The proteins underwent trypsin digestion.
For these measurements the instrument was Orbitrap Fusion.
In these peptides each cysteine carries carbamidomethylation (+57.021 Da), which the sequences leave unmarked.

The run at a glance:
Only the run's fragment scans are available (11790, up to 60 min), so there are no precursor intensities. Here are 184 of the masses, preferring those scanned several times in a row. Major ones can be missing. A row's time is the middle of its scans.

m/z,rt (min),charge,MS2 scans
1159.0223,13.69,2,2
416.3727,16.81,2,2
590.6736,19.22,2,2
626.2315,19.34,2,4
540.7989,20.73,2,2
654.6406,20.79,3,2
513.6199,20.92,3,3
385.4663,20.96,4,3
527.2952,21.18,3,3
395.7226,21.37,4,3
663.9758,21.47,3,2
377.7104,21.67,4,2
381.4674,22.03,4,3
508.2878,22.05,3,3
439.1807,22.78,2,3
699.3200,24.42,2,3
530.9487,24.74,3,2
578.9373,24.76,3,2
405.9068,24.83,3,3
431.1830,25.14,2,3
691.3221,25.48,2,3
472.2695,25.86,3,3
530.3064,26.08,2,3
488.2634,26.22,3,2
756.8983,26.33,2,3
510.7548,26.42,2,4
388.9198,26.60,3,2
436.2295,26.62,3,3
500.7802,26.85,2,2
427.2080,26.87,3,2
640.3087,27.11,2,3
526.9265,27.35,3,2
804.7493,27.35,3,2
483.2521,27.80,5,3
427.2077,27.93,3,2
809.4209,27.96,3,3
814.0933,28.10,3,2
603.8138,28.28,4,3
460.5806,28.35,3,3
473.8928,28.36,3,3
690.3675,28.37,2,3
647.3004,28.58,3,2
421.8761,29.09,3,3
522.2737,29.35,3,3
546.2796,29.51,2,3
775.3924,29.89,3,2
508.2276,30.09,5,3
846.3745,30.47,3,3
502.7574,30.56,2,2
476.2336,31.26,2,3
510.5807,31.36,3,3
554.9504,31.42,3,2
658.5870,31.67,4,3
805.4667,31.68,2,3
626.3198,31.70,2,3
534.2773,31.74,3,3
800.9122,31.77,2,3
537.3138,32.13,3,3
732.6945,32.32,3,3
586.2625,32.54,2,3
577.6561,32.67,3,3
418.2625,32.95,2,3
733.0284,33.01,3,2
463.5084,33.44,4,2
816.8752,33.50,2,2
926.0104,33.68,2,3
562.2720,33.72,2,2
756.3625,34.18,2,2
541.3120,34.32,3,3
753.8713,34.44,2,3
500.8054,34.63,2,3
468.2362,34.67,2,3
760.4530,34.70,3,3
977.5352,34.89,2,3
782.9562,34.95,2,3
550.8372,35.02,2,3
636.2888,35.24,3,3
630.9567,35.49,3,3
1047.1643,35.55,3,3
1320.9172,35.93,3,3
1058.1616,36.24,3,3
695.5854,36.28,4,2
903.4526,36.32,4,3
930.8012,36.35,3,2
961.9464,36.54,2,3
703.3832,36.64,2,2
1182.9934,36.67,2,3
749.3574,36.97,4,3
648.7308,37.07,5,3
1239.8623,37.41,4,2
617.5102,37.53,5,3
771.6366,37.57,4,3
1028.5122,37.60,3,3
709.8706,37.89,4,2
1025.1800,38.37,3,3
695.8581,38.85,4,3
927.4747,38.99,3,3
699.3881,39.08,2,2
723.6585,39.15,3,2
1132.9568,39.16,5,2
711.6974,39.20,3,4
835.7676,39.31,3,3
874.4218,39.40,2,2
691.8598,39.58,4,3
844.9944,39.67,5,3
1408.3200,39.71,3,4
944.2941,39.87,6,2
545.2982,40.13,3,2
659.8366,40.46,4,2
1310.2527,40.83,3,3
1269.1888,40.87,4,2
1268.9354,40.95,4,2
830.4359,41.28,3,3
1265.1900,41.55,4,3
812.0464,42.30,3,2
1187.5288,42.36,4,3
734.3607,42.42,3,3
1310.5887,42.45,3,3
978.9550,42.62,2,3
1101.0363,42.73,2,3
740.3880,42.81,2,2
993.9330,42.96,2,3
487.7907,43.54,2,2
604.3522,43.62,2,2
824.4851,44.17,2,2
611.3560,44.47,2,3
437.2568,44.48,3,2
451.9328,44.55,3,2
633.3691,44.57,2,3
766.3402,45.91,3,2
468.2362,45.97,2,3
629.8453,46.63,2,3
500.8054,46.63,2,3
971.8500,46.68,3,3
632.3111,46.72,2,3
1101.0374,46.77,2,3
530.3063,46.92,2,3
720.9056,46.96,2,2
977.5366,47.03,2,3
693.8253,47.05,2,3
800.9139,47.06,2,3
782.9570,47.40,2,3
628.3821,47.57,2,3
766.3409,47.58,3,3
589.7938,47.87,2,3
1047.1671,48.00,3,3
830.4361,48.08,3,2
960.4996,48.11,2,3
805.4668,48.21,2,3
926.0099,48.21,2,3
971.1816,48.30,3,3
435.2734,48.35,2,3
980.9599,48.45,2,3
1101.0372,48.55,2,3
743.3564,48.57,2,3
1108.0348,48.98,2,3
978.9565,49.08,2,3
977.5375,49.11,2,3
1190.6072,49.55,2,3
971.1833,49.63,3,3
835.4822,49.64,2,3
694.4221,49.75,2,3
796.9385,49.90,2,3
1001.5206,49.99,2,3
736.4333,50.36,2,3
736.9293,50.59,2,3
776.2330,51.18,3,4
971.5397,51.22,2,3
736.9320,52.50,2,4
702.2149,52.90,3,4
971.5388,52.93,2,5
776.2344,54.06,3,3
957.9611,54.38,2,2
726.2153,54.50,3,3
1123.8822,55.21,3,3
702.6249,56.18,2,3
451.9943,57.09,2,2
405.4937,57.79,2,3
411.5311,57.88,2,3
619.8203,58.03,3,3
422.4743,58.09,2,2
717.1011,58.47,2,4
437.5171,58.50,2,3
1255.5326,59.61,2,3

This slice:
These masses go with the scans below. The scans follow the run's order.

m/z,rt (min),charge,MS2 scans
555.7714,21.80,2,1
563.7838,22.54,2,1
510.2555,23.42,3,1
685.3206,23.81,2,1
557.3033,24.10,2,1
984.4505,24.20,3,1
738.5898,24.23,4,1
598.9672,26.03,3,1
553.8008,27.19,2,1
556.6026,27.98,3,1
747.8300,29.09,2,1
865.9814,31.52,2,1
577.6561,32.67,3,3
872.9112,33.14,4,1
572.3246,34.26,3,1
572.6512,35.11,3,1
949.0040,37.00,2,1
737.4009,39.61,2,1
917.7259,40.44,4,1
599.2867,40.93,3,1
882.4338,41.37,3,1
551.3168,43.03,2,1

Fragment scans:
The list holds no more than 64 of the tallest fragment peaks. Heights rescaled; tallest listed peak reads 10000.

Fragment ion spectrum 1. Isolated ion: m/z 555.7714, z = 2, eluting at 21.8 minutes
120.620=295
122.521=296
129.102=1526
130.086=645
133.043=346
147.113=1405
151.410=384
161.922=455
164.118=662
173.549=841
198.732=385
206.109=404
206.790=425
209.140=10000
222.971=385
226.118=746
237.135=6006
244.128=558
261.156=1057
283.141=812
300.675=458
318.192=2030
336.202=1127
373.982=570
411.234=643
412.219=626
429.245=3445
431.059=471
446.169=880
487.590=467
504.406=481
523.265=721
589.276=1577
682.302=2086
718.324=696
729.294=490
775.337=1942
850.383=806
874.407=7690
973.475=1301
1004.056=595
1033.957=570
Peak annotations:
- y1, 147.11
- y2, 261.16
- y4, 429.25
- y5, 589.28
- y6, 718.32
- y7, 775.34
- y8, 874.41
- y9, 973.48
- b2, 237.14
- b3, 336.20
- b6, 682.30
- b8, 850.38
- y1-H2O, 129.10
- y1-NH3, 130.09
- y2-NH3, 244.13
- y4-H2O, 411.23
- y4-NH3, 412.22
- b3-H2O, 318.19
- a2, 209.14
- int(PAN), 283.14
- int(VGEC), 446.17
- imm C(cam), 133.04
Proposed peptide: HVVGECPANK
Probability correct: 99%

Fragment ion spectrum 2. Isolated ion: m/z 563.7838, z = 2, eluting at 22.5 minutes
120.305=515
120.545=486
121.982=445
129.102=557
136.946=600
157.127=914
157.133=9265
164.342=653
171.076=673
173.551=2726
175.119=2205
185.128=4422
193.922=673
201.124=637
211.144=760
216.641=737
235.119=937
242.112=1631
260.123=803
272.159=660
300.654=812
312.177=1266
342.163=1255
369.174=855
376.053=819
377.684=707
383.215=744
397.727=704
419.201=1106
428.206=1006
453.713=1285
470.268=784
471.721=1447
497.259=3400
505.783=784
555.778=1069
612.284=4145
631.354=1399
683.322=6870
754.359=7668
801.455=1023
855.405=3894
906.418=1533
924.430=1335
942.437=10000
Peak annotations:
- y1, 175.12
- y2, 312.18
- y3, 383.22
- y4, 497.26
- y5, 612.28
- y6, 683.32
- y6^2, 342.16
- y7, 754.36
- y7^2, 377.68
- y8, 855.41
- y8^2, 428.21
- y9, 942.44
- y9^2, 471.72
- b2, 185.13
- b3, 272.16
- y8-H2O^2, 419.20
- y9-H2O, 924.43
- a2, 157.13
- int(LS), 201.12
- int(STA-H2O), 242.11
- int(STA), 260.12
Proposed peptide: ALSTAADNAHR
Probability correct: 99%

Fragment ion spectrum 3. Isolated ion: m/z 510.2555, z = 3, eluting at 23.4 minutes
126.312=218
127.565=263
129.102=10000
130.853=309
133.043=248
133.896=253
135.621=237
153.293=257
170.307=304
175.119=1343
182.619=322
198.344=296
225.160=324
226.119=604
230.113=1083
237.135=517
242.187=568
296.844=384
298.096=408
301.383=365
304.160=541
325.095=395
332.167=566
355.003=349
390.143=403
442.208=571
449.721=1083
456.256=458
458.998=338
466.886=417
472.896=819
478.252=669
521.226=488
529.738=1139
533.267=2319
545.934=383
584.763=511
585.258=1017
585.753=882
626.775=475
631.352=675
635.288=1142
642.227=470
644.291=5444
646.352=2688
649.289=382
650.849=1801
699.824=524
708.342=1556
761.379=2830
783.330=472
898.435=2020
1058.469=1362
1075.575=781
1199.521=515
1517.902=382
Peak annotations:
- y1, 175.12
- y2, 304.16
- y4, 533.27
- y5, 646.35
- y6, 761.38
- y7, 898.44
- y7^2, 449.72
- y8, 1058.47
- y8^2, 529.74
- y10^2, 644.29
- y11^2, 708.34
- b2, 242.19
- b7^2, 442.21
- y8-NH3^2, 521.23
- y9-H2O^2, 584.76
- y9-NH3^2, 585.26
- y10-H2O^2, 635.29
- y11-NH3^2, 699.82
- b2-NH3, 225.16
- int(TQ), 230.11
- int(CH), 298.10
- int(TQC), 390.14
- imm C(cam), 133.04
Proposed peptide: LKTQCHDLTQER
Probability correct: 99%

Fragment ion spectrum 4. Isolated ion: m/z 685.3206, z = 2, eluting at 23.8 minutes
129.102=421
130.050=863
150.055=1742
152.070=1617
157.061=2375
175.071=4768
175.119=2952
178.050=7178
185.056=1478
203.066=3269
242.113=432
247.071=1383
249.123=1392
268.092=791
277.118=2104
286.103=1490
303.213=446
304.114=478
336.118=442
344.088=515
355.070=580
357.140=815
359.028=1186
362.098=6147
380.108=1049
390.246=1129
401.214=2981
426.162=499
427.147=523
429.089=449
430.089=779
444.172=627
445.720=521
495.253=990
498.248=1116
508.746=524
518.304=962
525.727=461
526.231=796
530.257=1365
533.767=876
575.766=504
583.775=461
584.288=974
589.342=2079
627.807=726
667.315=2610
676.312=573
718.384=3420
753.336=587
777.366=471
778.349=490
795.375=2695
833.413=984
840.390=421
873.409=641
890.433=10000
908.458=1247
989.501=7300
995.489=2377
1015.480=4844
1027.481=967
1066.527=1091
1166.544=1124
Peak annotations:
- y1, 175.12
- y3, 401.21
- y4, 530.26
- y5, 667.32
- y6, 795.38
- y7, 908.46
- y8, 995.49
- y8^2, 498.25
- y9, 1066.53
- y9^2, 533.77
- y10^2, 584.29
- y11^2, 627.81
- b2, 203.07
- b3, 304.11
- b8, 840.39
- y6-H2O, 777.37
- y6-NH3, 778.35
- b2-H2O, 185.06
- b3-H2O, 286.10
- b4-H2O, 357.14
- b5-H2O, 444.17
- a2, 175.07
- p-H2O^2, 676.31
Proposed peptide: DSTASIQHEPER
Probability correct: 99%

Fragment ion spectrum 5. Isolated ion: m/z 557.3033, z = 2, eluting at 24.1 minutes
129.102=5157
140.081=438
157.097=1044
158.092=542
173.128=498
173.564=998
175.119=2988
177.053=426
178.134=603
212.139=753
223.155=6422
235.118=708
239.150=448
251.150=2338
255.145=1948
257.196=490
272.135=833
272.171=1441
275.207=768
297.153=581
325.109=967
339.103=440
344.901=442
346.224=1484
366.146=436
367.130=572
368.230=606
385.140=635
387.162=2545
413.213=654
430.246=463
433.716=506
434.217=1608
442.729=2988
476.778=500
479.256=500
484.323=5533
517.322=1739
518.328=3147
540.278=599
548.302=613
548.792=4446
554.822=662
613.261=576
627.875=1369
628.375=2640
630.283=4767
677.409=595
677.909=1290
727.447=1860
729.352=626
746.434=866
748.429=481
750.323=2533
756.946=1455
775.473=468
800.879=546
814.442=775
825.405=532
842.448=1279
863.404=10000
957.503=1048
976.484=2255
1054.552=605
Peak annotations:
- y1, 175.12
- y2, 272.17
- y4, 484.32
- y6, 727.45
- y8, 957.50
- y8^2, 479.26
- b2, 272.14
- b3, 387.16
- b5, 630.28
- b6, 729.35
- y1-NH3, 158.09
- y2-NH3, 255.15
- y3-NH3, 368.23
- b5-NH3, 613.26
- b7-NH3, 825.41
- b7-NH3^2, 413.21
- p-H2O^2, 548.30
- p-NH3^2, 548.79
Proposed peptide: RDDKDVLPR
Probability correct: 99%

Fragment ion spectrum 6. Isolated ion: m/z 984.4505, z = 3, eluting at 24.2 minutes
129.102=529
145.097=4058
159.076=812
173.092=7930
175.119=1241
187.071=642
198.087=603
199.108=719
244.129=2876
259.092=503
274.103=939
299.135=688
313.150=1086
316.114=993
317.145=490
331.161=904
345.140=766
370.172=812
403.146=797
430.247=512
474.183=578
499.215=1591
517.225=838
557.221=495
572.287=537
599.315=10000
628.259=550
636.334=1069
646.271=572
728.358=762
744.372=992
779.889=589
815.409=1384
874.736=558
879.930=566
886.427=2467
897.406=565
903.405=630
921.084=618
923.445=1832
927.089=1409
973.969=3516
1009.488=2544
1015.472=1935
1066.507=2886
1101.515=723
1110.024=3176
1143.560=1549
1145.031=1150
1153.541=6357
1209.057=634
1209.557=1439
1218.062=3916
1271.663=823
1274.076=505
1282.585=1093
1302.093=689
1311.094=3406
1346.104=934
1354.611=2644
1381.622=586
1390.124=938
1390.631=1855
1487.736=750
Peak annotations:
- y1, 175.12
- y5, 599.32
- y6, 728.36
- y8, 886.43
- y9, 1015.47
- y10, 1143.56
- y10^2, 572.29
- y11, 1271.66
- y11^2, 636.33
- y13, 1487.74
- y13^2, 744.37
- y14^2, 779.89
- y15^2, 815.41
- y16^2, 879.93
- y17^2, 923.45
- y18^2, 973.97
- y19^2, 1009.49
- y20^2, 1066.51
- y21^2, 1110.02
- y22^2, 1153.54
- y23^2, 1218.06
- y24^2, 1282.59
- y25^2, 1311.09
- y26^2, 1354.61
- y26^3, 903.41
- y27^2, 1390.12
- y27^3, 927.09
- b2, 173.09
- b3, 244.13
- b4, 331.16
- b6, 517.23
- b7, 646.27
- b26^2, 1274.08
- y21-NH3^2, 1101.52
- y22-NH3^2, 1145.03
- y23-H2O^2, 1209.06
- y23-NH3^2, 1209.56
- y25-H2O^2, 1302.09
- y26-NH3^2, 1346.10
- y27-NH3^2, 1381.62
- b4-H2O, 313.15
- b5-H2O, 370.17
- b6-H2O, 499.22
- b7-H2O, 628.26
- a2, 145.10
- int(AS), 159.08
- int(GE), 187.07
- int(PT), 199.11
- int(EE), 259.09
- int(SGE), 274.10
- int(GEE), 316.11
- int(ASGE), 345.14
- int(SGEE), 403.15
- y27^2 iso1, 1390.63
Proposed peptide: TAASGEESSNATSEAASEKKEGTEPPTER
Probability correct: 99%

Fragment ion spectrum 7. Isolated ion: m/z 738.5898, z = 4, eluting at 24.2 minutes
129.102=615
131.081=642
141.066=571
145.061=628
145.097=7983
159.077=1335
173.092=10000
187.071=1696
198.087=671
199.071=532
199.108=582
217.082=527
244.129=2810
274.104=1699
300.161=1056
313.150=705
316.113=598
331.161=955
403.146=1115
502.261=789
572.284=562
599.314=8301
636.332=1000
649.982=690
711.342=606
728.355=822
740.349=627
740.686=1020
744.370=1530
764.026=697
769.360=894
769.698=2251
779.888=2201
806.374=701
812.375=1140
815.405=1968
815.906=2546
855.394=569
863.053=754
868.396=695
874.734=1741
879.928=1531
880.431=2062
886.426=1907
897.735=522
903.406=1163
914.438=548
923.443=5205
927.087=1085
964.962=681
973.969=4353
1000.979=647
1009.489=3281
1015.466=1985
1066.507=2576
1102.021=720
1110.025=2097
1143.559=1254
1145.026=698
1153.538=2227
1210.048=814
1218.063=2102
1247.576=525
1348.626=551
The same neutral mass as scan 6, in a different charge state and at about the same time. The peaks in common include scan 6's y18^2, y19^2, y20^2, y21^2, y22^2, y23^2, y26^3 and y27^3.
Peak annotations:
- y4, 502.26
- y5, 599.31
- y5^2, 300.16
- y6, 728.36
- y8, 886.43
- y9, 1015.47
- y10, 1143.56
- y10^2, 572.28
- y11^2, 636.33
- y13^2, 744.37
- y14^2, 779.89
- y15^2, 815.41
- y16^2, 879.93
- y17^2, 923.44
- y18^2, 973.97
- y19^2, 1009.49
- y20^2, 1066.51
- y20^3, 711.34
- y21^2, 1110.03
- y21^3, 740.35
- y22^2, 1153.54
- y22^3, 769.36
- y23^2, 1218.06
- y23^3, 812.38
- y24^3, 855.39
- y26^3, 903.41
- y27^3, 927.09
- b2, 173.09
- b3, 244.13
- b4, 331.16
- y17-H2O^2, 914.44
- y18-H2O^2, 964.96
- y19-NH3^2, 1000.98
- y22-NH3^2, 1145.03
- b4-H2O, 313.15
- a2, 145.10
- int(AS-CO), 131.08
- int(AS-H2O), 141.07
- int(SG), 145.06
- int(AS), 159.08
- int(GE), 187.07
- int(ES-H2O), 199.07
- int(PT), 199.11
- int(ES), 217.08
- int(SGE), 274.10
- int(GEE), 316.11
- int(SGEE), 403.15
- y21^3 iso1, 740.69
- y22^3 iso1, 769.70
- y15^2 iso1, 815.91
- y16^2 iso1, 880.43
Proposed peptide: TAASGEESSNATSEAASEKKEGTEPPTER
Probability correct: 99%

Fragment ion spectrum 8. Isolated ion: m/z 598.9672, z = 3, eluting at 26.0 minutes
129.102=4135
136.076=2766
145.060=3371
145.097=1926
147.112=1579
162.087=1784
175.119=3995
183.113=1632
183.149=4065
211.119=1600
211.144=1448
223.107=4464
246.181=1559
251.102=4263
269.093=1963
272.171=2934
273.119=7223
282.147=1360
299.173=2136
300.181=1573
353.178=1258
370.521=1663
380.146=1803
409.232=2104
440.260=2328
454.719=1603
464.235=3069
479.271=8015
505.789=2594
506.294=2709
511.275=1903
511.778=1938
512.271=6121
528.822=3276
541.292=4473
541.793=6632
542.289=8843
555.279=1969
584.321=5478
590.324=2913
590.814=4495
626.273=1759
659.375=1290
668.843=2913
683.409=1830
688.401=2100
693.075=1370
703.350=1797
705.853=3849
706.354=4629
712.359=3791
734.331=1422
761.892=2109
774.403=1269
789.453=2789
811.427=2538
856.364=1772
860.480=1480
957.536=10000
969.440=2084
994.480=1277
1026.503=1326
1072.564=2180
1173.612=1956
Peak annotations:
- y1, 147.11
- y2, 246.18
- y6, 688.40
- y7, 789.45
- y8, 860.48
- y9, 957.54
- y9^2, 479.27
- y10, 1072.56
- y11, 1173.61
- y12^2, 668.84
- y13^2, 712.36
- y14^2, 761.89
- b2, 145.06
- b3, 273.12
- y1-H2O, 129.10
- y13-H2O^2, 703.35
- int(YTD), 380.15
- imm Y, 136.08
Proposed peptide: SGQVSYTDPATGKQEVK
Probability correct: 99%

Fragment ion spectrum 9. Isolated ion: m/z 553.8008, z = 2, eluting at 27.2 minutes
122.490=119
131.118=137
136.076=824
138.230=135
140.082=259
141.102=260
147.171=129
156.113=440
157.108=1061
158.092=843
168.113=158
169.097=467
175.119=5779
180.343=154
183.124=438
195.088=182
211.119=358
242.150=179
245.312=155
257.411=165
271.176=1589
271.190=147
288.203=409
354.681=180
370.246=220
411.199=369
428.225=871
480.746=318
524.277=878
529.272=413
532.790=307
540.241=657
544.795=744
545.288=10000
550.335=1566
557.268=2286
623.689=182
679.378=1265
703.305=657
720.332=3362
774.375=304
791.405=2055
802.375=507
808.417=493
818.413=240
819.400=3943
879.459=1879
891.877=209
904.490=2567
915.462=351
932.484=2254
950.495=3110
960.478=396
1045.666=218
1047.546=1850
Peak annotations:
- y1, 175.12
- y2, 288.20
- y4, 550.34
- y5, 679.38
- y6, 808.42
- y7, 879.46
- y8, 950.50
- b4, 428.23
- b5, 557.27
- b6, 720.33
- b7, 819.40
- b8, 932.48
- y1-H2O, 157.11
- y1-NH3, 158.09
- y2-NH3, 271.18
- y3-NH3, 370.25
- b2-NH3, 211.12
- b4-NH3, 411.20
- b5-NH3, 540.24
- b6-NH3, 703.31
- b7-NH3, 802.38
- b8-NH3, 915.46
- a3, 271.19
- a5, 529.27
- a7, 791.41
- a8, 904.49
- p-H2O^2, 544.80
- p-NH3^2, 545.29
- imm Y, 136.08
Proposed peptide: RAAEEYVLR
Probability correct: 99%

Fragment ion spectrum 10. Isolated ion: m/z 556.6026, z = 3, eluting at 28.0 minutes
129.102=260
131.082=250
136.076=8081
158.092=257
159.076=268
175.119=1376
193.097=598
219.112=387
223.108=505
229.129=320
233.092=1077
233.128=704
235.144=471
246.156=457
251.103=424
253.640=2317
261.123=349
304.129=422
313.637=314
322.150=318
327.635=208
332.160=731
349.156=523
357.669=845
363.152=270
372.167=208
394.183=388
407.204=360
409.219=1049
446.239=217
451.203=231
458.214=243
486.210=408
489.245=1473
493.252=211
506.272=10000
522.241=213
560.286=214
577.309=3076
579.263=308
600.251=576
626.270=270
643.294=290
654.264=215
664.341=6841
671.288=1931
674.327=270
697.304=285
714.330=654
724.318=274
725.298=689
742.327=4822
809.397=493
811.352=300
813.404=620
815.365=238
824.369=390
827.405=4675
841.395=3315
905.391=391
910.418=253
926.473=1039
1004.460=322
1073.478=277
Peak annotations:
- y1, 175.12
- y2, 246.16
- y3, 409.22
- y4, 506.27
- y4^2, 253.64
- y5, 577.31
- y6, 664.34
- y7, 827.41
- y8, 926.47
- b4, 486.21
- b5, 600.25
- b6, 671.29
- b7, 742.33
- b8, 841.40
- b9, 1004.46
- y1-NH3, 158.09
- y2-NH3, 229.13
- y4-NH3, 489.25
- y5-NH3, 560.29
- y7-H2O, 809.40
- b6-NH3, 654.26
- b6-NH3^2, 327.64
- b7-H2O, 724.32
- b7-NH3, 725.30
- b7-NH3^2, 363.15
- b8-NH3, 824.37
- b10-H2O, 1073.48
- a2, 193.10
- a4, 458.21
- a6, 643.29
- a7, 714.33
- a8, 813.40
- int(SA-CO), 131.08
- int(SA), 159.08
- int(YS-CO), 223.11
- int(YS-H2O), 233.09
- int(PY-CO), 233.13
- int(YS), 251.10
- int(PY), 261.12
- int(APY), 332.16
- int(HNAA), 394.18
- int(QHNA), 451.20
- imm Y, 136.08
Proposed peptide: GYQHNAAVYSAPYAR
Probability correct: 99%

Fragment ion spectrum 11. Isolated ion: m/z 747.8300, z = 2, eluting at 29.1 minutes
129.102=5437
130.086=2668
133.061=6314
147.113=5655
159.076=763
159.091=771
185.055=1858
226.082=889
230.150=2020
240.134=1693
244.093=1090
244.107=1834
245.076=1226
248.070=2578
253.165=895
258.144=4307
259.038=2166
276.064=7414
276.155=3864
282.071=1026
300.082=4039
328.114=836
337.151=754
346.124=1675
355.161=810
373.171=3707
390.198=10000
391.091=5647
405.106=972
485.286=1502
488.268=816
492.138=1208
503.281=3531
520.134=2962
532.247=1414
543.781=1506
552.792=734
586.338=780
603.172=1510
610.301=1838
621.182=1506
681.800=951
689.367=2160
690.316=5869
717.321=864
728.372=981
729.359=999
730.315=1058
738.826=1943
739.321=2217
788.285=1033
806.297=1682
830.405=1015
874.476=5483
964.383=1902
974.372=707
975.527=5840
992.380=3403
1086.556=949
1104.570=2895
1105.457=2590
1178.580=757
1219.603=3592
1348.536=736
Peak annotations:
- y1, 147.11
- y2, 276.16
- y3, 390.20
- y4, 503.28
- y5, 689.37
- y7, 874.48
- y8, 975.53
- y8^2, 488.27
- y9, 1104.57
- y9^2, 552.79
- y10, 1219.60
- y10^2, 610.30
- y11^2, 690.32
- b2, 276.06
- b3, 391.09
- b4, 520.13
- b5, 621.18
- b7, 806.30
- b8, 992.38
- b9, 1105.46
- b11, 1348.54
- y1-H2O, 129.10
- y1-NH3, 130.09
- y2-H2O, 258.14
- y3-NH3, 373.17
- y6-H2O, 728.37
- y6-NH3, 729.36
- y9-H2O, 1086.56
- y9-H2O^2, 543.78
- y11-NH3^2, 681.80
- b5-H2O, 603.17
- b7-H2O, 788.29
- b8-H2O, 974.37
- a2, 248.07
- a4, 492.14
- a8, 964.38
- p-H2O^2, 738.83
- p-NH3^2, 739.32
- int(NE-H2O), 226.08
- int(TK), 230.15
- int(NE), 244.09
- int(GW), 244.11
- int(DE), 245.08
- int(DET-H2O), 328.11
- int(DET), 346.12
- int(CDE), 405.11
- int(KGWI), 485.29
- imm W, 159.09
Proposed peptide: DCDETKGWINEK
Probability correct: 99%

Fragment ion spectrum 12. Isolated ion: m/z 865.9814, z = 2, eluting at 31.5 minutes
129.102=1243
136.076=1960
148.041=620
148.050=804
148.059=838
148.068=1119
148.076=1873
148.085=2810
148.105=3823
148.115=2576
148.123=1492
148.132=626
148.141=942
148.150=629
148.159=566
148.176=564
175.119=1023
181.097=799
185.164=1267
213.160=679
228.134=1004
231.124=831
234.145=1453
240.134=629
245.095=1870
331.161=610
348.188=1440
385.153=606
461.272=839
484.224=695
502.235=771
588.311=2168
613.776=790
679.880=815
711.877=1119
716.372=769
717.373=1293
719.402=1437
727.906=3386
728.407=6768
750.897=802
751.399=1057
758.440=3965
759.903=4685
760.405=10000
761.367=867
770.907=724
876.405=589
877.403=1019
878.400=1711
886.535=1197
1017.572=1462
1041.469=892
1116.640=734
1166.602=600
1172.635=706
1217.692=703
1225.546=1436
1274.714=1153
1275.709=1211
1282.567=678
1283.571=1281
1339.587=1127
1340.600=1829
Peak annotations:
- y2, 234.15
- y3, 348.19
- y4, 461.27
- y7, 758.44
- y8, 886.54
- y9, 1017.57
- y10, 1116.64
- y11, 1217.69
- y12, 1274.71
- y14^2, 759.90
- b2, 213.16
- y1-H2O, 129.10
- y3-NH3, 331.16
- y14-CH4SO^2, 727.91
- y14-H2O^2, 750.90
- a2, 185.16
- int(PM[Oxidation]GTV), 502.24
- y14-H2O^2 iso1, 751.40
- y12 iso1, 1275.71
Proposed peptide: IVPM[Oxidation]GTVMKPSIINSK
Probability correct: 99%

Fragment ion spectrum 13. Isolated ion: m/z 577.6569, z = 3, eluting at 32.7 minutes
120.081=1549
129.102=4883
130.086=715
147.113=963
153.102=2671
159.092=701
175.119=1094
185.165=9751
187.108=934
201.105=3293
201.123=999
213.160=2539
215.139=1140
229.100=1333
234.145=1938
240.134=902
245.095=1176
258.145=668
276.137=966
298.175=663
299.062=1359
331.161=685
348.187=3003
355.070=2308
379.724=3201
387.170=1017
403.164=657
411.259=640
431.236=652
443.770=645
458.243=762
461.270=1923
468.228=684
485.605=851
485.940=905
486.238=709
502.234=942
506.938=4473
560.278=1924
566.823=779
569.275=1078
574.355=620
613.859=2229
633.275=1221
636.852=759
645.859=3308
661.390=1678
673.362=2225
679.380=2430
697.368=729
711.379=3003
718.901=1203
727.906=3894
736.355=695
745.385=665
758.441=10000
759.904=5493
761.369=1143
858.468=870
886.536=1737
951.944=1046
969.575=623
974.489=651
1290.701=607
Same neutral mass as scan 12, at another charge. A modification may sit on another residue here, which would move the fragments between the two sites. Recurring here: that scan's b2, y2, y3, y4, y7, y8 and y14^2.
Peak annotations:
- y1, 147.11
- y2, 234.15
- y3, 348.19
- y4, 461.27
- y5, 574.36
- y6, 661.39
- y7, 758.44
- y7^2, 379.72
- y8, 886.54
- y8^2, 443.77
- y10^2, 566.82
- y12, 1290.70
- y12^2, 645.86
- y13^2, 711.38
- y14^2, 759.90
- y14^3, 506.94
- b2, 213.16
- y1-H2O, 129.10
- y1-NH3, 130.09
- y3-NH3, 331.16
- y9-CH4SO, 969.58
- y12-CH4SO^2, 613.86
- y12-H2O^2, 636.85
- y13-CH4SO^2, 679.38
- y14-CH4SO^2, 727.91
- a2, 185.17
- int(PM-CO), 201.11
- int(TV), 201.12
- int(PM), 229.10
- int(GTV-H2O), 240.13
- int(GTV), 258.15
- int(M[Oxidation]K), 276.14
- int(PSI), 298.18
- int(PMGT), 387.17
- int(PSII), 411.26
- int(PMGTV), 486.24
- int(PMGTVM[Oxidation]), 633.28
Proposed peptide: IVPMGTVM[Oxidation]KPSIINSK
Probability correct: 99%

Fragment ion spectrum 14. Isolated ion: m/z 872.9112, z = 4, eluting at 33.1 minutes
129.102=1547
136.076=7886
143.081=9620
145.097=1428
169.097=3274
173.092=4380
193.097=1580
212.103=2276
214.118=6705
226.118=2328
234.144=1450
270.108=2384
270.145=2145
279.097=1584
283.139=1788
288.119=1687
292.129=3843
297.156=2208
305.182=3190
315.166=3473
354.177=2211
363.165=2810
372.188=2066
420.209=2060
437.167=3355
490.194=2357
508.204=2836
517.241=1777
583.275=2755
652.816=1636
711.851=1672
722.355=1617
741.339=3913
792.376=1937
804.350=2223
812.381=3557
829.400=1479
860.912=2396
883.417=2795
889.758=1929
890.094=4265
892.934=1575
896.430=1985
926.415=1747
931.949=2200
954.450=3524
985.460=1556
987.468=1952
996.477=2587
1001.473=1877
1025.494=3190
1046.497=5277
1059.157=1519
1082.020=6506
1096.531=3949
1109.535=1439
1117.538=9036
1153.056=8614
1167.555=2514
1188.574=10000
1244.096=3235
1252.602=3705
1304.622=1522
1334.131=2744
Peak annotations:
- y2, 234.14
- y3, 305.18
- y4, 420.21
- y5, 583.28
- y7, 741.34
- y8, 812.38
- y9, 883.42
- y10, 954.45
- y11, 1025.49
- y12, 1096.53
- y13, 1167.56
- y14, 1304.62
- y14^2, 652.82
- y17^2, 792.38
- y18^2, 860.91
- y19^2, 896.43
- y20^2, 931.95
- y22^2, 1046.50
- y23^2, 1082.02
- y24^2, 1117.54
- y25^2, 1153.06
- y26^2, 1188.57
- y27^2, 1252.60
- y28^2, 1334.13
- y28^3, 889.76
- y31^3, 985.46
- b2, 143.08
- b3, 214.12
- b4, 315.17
- b5, 372.19
- y1-H2O, 129.10
- y21-NH3^2, 987.47
- y27-NH3^2, 1244.10
- b4-H2O, 297.16
- b5-H2O, 354.18
- b6-H2O, 517.24
- b9-H2O, 804.35
- int(AT-CO), 145.10
- int(AT), 173.09
- int(DTA-H2O), 270.11
- int(YD), 279.10
- int(DTA), 288.12
- int(YQ), 292.13
- int(AYQ), 363.17
- int(TGYD), 437.17
- imm Y, 136.08
- y28^3 iso1, 890.09
Proposed peptide: AAATGYDTAYQAAAATQAAHAHAHAAAAAASAYDASK
Probability correct: 99%

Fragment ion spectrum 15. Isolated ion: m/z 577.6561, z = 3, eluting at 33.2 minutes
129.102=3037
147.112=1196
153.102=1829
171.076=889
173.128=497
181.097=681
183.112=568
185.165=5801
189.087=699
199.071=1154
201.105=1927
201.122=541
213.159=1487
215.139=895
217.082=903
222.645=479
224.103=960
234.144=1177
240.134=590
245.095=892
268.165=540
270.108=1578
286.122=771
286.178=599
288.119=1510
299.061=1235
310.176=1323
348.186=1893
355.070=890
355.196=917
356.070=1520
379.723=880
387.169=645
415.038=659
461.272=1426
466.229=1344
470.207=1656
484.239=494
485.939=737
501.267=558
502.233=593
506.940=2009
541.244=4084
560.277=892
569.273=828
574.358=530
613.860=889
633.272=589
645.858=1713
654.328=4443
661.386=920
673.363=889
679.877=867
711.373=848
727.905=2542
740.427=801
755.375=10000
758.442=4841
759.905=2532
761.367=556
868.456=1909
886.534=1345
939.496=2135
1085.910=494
The same neutral mass as scan 12, in a different charge state, but 2 min later. A modification may sit on another residue here, which would move the fragments between the two sites. Recurring here: that scan's b2, y2, y3, y4, y7, y8 and y14^2.
Peak annotations:
- y1, 147.11
- y2, 234.14
- y3, 348.19
- y4, 461.27
- y5, 574.36
- y6, 661.39
- y7, 758.44
- y7^2, 379.72
- y8, 886.53
- y12^2, 645.86
- y13^2, 711.37
- y14^2, 759.91
- y14^3, 506.94
- b2, 213.16
- y1-H2O, 129.10
- y7-H2O, 740.43
- y12-CH4SO^2, 613.86
- y14-CH4SO^2, 727.91
- a2, 185.17
- int(PMG), 286.12
- int(PMGT), 387.17
- int(PMGTVM[Oxidation]), 633.27
Proposed peptide: IVPMGTVM[Oxidation]KPSIINSK
Probability correct: 95%

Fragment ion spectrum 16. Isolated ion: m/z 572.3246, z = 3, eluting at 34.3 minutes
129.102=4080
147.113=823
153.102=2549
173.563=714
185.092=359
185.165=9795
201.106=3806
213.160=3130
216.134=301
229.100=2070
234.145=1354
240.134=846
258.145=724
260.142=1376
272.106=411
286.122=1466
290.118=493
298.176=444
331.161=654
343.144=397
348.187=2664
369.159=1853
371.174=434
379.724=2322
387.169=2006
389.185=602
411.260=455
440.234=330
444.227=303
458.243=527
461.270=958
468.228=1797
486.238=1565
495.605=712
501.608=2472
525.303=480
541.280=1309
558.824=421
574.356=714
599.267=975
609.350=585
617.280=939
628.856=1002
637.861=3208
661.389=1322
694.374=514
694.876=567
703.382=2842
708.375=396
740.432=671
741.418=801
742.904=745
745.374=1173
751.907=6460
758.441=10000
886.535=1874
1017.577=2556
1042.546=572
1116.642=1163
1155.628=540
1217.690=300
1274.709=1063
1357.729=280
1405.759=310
Against scan 15, the neutral mass is about 15.99 Da lighter. The peaks in common include scan 15's y2, y3, y4, y5, y6, y7, y7^2 and y8. Shifted by that mass, divided by the ion's charge: that scan's y12^2 to 637.86, y13^2 to 703.38, y14^2 to 751.91, y14^3 to 501.61.
Peak annotations:
- y1, 147.11
- y2, 234.15
- y3, 348.19
- y4, 461.27
- y5, 574.36
- y6, 661.39
- y7, 758.44
- y7^2, 379.72
- y8, 886.54
- y9, 1017.58
- y10, 1116.64
- y10^2, 558.82
- y11, 1217.69
- y11^2, 609.35
- y12, 1274.71
- y12^2, 637.86
- y13, 1405.76
- y13^2, 703.38
- y14^2, 751.91
- y14^3, 501.61
- b2, 213.16
- b14^2, 741.42
- y1-H2O, 129.10
- y2-H2O, 216.13
- y3-NH3, 331.16
- y7-H2O, 740.43
- y12-H2O^2, 628.86
- y13-H2O^2, 694.37
- y14-H2O^2, 742.90
- a2, 185.17
- int(PS), 185.09
- int(PM-CO), 201.11
- int(PM), 229.10
- int(GTV-H2O), 240.13
- int(GTV), 258.15
- int(MK), 260.14
- int(MGT-H2O), 272.11
- int(PMG), 286.12
- int(MGT), 290.12
- int(PSI), 298.18
- int(PMGT), 387.17
- int(MGTV), 389.19
- int(PSII), 411.26
- int(MKPS), 444.23
- int(PMGTV), 486.24
- int(PSIIN), 525.30
- int(PMGTVM), 617.28
- y13-H2O^2 iso1, 694.88
Proposed peptide: IVPMGTVMKPSIINSK
Probability correct: 99%

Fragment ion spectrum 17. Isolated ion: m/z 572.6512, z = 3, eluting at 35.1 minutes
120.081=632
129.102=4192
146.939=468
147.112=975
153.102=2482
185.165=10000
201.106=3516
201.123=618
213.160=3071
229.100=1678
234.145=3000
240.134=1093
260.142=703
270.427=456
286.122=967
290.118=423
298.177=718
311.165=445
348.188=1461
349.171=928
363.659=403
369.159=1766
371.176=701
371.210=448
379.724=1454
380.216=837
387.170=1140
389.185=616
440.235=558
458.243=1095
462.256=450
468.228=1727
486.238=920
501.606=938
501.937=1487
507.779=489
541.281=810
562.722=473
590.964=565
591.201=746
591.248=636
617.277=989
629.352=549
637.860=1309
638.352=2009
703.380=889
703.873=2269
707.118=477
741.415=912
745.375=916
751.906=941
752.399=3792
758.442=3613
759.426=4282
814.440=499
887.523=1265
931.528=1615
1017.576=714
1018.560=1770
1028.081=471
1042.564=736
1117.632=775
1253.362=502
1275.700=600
Against scan 16, the neutral mass is about 0.98 Da heavier. Recurring here: scan 16's b2, y1 and y2. Moved by the same mass, divided by the ion's charge: scan 16's y3 to 349.17, y4 to 462.26, y7 to 759.43, y7^2 to 380.22, y8 to 887.52.
Peak annotations:
- y1, 147.11
- y2, 234.15
- y3, 349.17
- y4, 462.26
- y7, 759.43
- y7^2, 380.22
- y8, 887.52
- y9, 1018.56
- y10, 1117.63
- y12, 1275.70
- y12^2, 638.35
- y13^2, 703.87
- y14^2, 752.40
- y14^3, 501.94
- b2, 213.16
- y1-H2O, 129.10
- y7-H2O, 741.42
- y7-H2O^2, 371.21
- y12-H2O^2, 629.35
- a2, 185.17
- int(PM-CO), 201.11
- int(TV), 201.12
- int(PM), 229.10
- int(MK), 260.14
- int(PMG), 286.12
- int(MGT), 290.12
- int(PSI), 298.18
- int(PMGT), 387.17
- int(MGTV), 389.19
- int(PMGTV), 486.24
- int(PMGTVM), 617.28
Proposed peptide: IVPMGTVMKPSIIN[Deamidated]SK
Probability correct: 90%

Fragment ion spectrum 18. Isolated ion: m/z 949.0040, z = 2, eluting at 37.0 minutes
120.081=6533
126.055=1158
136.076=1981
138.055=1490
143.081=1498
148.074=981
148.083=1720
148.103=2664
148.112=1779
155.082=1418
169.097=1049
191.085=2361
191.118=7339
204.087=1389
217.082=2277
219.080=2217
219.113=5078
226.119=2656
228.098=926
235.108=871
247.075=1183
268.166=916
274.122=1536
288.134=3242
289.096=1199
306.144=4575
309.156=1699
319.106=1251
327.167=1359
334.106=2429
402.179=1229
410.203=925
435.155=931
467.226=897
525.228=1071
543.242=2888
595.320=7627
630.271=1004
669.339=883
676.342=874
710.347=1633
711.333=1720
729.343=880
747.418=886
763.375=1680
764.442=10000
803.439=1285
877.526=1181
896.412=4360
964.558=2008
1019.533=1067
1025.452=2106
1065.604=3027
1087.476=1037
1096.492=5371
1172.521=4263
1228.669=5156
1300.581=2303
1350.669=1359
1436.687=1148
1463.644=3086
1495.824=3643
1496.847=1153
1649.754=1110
Peak annotations:
- y8, 764.44
- y9, 877.53
- y10, 964.56
- y11, 1065.60
- y12, 1228.67
- y15, 1495.82
- b2, 274.12
- b3, 402.18
- b6, 669.34
- y8-NH3, 747.42
- y16-H2O^2, 803.44
- int(AGP), 226.12
- int(PAV), 268.17
- imm Y, 136.08
Proposed peptide: LCQPAVYTSIPPVAGPAR
Probability correct: 90%
Probable co-eluting peptide: AFSMDTPGATTDSVYQFEGEDYREK/3 at m/z 948.75, with b2 219.11, b3 306.14, y4 595.32, y5 710.35, y7 896.41, y8 1025.45, y9 1172.52, y10 1300.58, y11 1463.64, y13 1649.75

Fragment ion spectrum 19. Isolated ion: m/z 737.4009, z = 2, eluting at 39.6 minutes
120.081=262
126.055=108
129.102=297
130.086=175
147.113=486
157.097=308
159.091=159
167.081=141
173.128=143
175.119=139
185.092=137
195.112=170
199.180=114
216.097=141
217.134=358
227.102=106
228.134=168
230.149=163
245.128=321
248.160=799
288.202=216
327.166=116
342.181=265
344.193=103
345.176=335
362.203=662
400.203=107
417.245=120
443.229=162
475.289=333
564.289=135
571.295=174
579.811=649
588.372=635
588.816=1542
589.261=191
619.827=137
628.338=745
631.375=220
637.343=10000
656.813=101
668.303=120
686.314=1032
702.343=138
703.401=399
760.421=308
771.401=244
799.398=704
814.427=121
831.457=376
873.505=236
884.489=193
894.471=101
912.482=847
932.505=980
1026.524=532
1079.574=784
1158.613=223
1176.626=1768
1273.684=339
Peak annotations:
- y1, 147.11
- y2, 248.16
- y3, 362.20
- y4, 475.29
- y5, 588.37
- y6, 703.40
- y7, 831.46
- y8, 932.51
- y9, 1079.57
- y10, 1176.63
- y10^2, 588.82
- y11, 1273.68
- y11^2, 637.34
- b7, 771.40
- y1-H2O, 129.10
- y1-NH3, 130.09
- y2-H2O, 230.15
- y3-H2O, 344.19
- y3-NH3, 345.18
- y7-NH3, 814.43
- y10-H2O, 1158.61
- y10-H2O^2, 579.81
- y11-H2O^2, 628.34
- a2, 173.13
- int(SP-CO), 157.10
- int(SP-H2O), 167.08
- int(SP), 185.09
- int(PP), 195.11
- int(NT), 216.10
- int(PF-CO), 217.13
- int(LN), 228.13
- int(PF), 245.13
- int(PPF), 342.18
- int(PPFT), 443.23
- int(PFTQD), 589.26
- int(PPFTQD), 686.31
- int(PFTQDL), 702.34
- imm F, 120.08
Proposed peptide: LSPPFTQDLLNTK
Probability correct: 99%

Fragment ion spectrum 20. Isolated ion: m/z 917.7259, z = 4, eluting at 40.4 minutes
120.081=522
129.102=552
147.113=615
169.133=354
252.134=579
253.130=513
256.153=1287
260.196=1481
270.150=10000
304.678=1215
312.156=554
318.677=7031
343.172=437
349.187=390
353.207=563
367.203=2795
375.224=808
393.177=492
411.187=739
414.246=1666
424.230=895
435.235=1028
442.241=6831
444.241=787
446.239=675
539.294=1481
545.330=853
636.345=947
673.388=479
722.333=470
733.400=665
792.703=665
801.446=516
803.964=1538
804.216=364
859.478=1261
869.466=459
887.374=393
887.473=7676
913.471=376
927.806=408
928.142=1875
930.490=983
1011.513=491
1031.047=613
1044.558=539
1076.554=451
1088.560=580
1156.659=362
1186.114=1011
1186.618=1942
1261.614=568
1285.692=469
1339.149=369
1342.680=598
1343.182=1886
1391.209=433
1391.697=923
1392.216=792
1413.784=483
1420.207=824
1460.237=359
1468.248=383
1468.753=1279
Peak annotations:
- y1, 147.11
- y2, 260.20
- y3, 375.22
- y5, 545.33
- y6, 673.39
- y7, 801.45
- y8, 930.49
- y10, 1156.66
- y11, 1285.69
- y12, 1413.78
- y20^2, 1186.11
- y23^2, 1342.68
- y24^2, 1391.21
- y24^3, 927.81
- y26^2, 1468.25
- y27^3, 1011.51
- b3, 343.17
- b4, 442.24
- b5, 539.29
- b5^2, 270.15
- b6, 636.35
- b6^2, 318.68
- b7, 733.40
- b7^2, 367.20
- b9, 887.47
- b9^2, 444.24
- b25^3, 913.47
- y1-H2O, 129.10
- b4-H2O, 424.23
- b9-H2O, 869.47
- b9-H2O^2, 435.24
- a4, 414.25
- a9, 859.48
- int(PPG), 252.13
- int(PVD), 312.16
- int(PPPG), 349.19
- int(PPSE), 411.19
- int(PPPPG), 446.24
- imm F, 120.08
- y20^2 iso1, 1186.62
- y26^2 iso1, 1468.75
Proposed peptide: ERGVPPPPGPPSEPVDWNFAQKELLEQQGIDIK
Probability correct: 99%

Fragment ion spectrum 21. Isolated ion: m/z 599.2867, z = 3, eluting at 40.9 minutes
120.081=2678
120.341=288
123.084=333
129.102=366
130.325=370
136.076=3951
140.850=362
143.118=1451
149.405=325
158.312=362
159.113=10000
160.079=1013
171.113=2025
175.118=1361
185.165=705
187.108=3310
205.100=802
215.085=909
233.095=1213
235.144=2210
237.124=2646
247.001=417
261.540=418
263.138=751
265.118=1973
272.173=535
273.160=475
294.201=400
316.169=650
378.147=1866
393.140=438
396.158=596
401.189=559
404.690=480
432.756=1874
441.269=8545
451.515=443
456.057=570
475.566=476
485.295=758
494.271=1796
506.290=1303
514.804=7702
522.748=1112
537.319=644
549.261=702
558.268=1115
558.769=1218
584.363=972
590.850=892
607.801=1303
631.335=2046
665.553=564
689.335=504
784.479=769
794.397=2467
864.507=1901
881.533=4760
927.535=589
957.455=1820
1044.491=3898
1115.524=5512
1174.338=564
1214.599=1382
Peak annotations:
- y1, 175.12
- y4, 494.27
- y5, 631.34
- y5^2, 316.17
- y6, 794.40
- y7, 957.46
- y8, 1044.49
- y8^2, 522.75
- y9, 1115.52
- y9^2, 558.27
- y10, 1214.60
- y10^2, 607.80
- y11^2, 689.34
- b2, 187.11
- y9-H2O^2, 549.26
- b4-H2O, 401.19
- a2, 159.11
- int(VA-CO), 143.12
- int(VA), 171.11
- int(MT-CO), 205.10
- int(MT-H2O), 215.09
- int(MT), 233.10
- int(YV-CO), 235.14
- int(TY-CO), 237.12
- int(YV), 263.14
- int(TY), 265.12
- int(MTY-H2O), 378.15
- int(MTY), 396.16
- imm F, 120.08
- imm Y, 136.08
- y9^2 iso1, 558.77
Proposed peptide: SVMTYVASYYHTFAR
Probability correct: 99%

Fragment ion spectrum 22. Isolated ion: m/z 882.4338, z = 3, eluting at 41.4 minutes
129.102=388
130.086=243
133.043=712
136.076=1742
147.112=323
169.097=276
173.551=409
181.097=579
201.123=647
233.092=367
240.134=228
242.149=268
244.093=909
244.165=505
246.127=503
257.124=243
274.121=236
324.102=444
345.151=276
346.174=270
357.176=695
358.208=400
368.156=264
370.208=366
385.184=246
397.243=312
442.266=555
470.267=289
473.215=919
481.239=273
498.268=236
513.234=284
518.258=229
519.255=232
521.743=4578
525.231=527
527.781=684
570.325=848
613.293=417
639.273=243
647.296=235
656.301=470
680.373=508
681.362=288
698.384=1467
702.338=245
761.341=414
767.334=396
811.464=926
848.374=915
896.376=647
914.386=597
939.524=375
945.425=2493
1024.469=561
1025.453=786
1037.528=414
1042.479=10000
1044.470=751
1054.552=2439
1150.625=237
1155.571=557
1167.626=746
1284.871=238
Peak annotations:
- y1, 147.11
- y4, 518.26
- y5, 647.30
- y6, 761.34
- y7, 848.37
- y8, 945.43
- y8^2, 473.22
- y9, 1042.48
- y9^2, 521.74
- y10, 1155.57
- b2, 201.12
- b4, 442.27
- b5, 570.33
- b6, 698.38
- b7, 811.46
- b8, 939.52
- b9, 1054.55
- b10, 1167.63
- y1-H2O, 129.10
- y1-NH3, 130.09
- y9-H2O, 1024.47
- y9-NH3, 1025.45
- y9-NH3^2, 513.23
- b6-H2O, 680.37
- b6-NH3, 681.36
- b9-NH3, 1037.53
- int(LQ), 242.15
- int(QD), 244.09
- int(CL-CO), 246.13
- int(QQ), 257.12
- int(CL), 274.12
- int(YC), 324.10
- int(IQD), 357.18
- int(LQQ), 370.21
- int(QQQ), 385.18
- int(LQQQ), 498.27
- int(PPSNE), 525.23
- int(PPSNEN), 639.27
- imm C(cam), 133.04
- imm Y, 136.08
Proposed peptide: ISLQQQIQDIYCLPPSNENQEK
Probability correct: 99%

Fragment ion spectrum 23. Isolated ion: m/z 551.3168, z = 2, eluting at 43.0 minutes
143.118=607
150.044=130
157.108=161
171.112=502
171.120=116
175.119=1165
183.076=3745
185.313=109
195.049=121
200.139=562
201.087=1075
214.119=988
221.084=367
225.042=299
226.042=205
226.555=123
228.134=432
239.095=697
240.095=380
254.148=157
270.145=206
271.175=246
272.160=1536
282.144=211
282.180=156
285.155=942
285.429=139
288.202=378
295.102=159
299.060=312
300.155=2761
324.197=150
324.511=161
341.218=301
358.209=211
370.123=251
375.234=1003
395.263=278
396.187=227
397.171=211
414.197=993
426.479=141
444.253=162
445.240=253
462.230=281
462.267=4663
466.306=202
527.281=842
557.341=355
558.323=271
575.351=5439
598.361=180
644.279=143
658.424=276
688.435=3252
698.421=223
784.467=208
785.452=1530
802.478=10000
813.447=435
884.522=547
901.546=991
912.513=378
Peak annotations:
- y1, 175.12
- y2, 288.20
- y3, 375.23
- y4, 462.27
- y5, 575.35
- y6, 688.44
- y7, 802.48
- y8, 901.55
- b2, 201.09
- b3, 300.16
- b4, 414.20
- b5, 527.28
- y1-H2O, 157.11
- y2-NH3, 271.18
- y3-NH3, 358.21
- y4-H2O, 444.25
- y4-NH3, 445.24
- y5-H2O, 557.34
- y5-NH3, 558.32
- y7-H2O, 784.47
- y7-NH3, 785.45
- y8-NH3, 884.52
- b2-H2O, 183.08
- b3-H2O, 282.14
- b4-H2O, 396.19
- b4-NH3, 397.17
- a3, 272.16
- int(AV-CO), 143.12
- int(AV), 171.11
- int(NL-CO), 200.14
- int(VN), 214.12
- int(NL), 228.13
- int(AVN), 285.16
- int(NLL), 341.22
Proposed peptide: [Acetyl]-SAVNLLSSLR
Probability correct: 99%

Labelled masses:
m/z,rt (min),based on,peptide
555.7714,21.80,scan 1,HVVGECPANK
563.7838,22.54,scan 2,ALSTAADNAHR
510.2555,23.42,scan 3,LKTQCHDLTQER
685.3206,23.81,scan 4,DSTASIQHEPER
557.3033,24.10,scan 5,RDDKDVLPR
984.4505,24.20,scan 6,TAASGEESSNATSEAASEKKEGTEPPTER
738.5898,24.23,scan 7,TAASGEESSNATSEAASEKKEGTEPPTER
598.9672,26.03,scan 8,SGQVSYTDPATGKQEVK
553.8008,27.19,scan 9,RAAEEYVLR
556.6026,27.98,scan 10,GYQHNAAVYSAPYAR
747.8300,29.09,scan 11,DCDETKGWINEK
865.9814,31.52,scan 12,IVPM[Oxidation]GTVMKPSIINSK
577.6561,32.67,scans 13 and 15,IVPMGTVM[Oxidation]KPSIINSK
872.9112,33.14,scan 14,AAATGYDTAYQAAAATQAAHAHAHAAAAAASAYDASK
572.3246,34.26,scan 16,IVPMGTVMKPSIINSK
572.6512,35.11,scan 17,IVPMGTVMKPSIIN[Deamidated]SK
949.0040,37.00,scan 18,LCQPAVYTSIPPVAGPAR
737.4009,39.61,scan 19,LSPPFTQDLLNTK
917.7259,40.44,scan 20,ERGVPPPPGPPSEPVDWNFAQKELLEQQGIDIK
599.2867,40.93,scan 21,SVMTYVASYYHTFAR
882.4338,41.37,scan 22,ISLQQQIQDIYCLPPSNENQEK
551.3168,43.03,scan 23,[Acetyl]-SAVNLLSSLR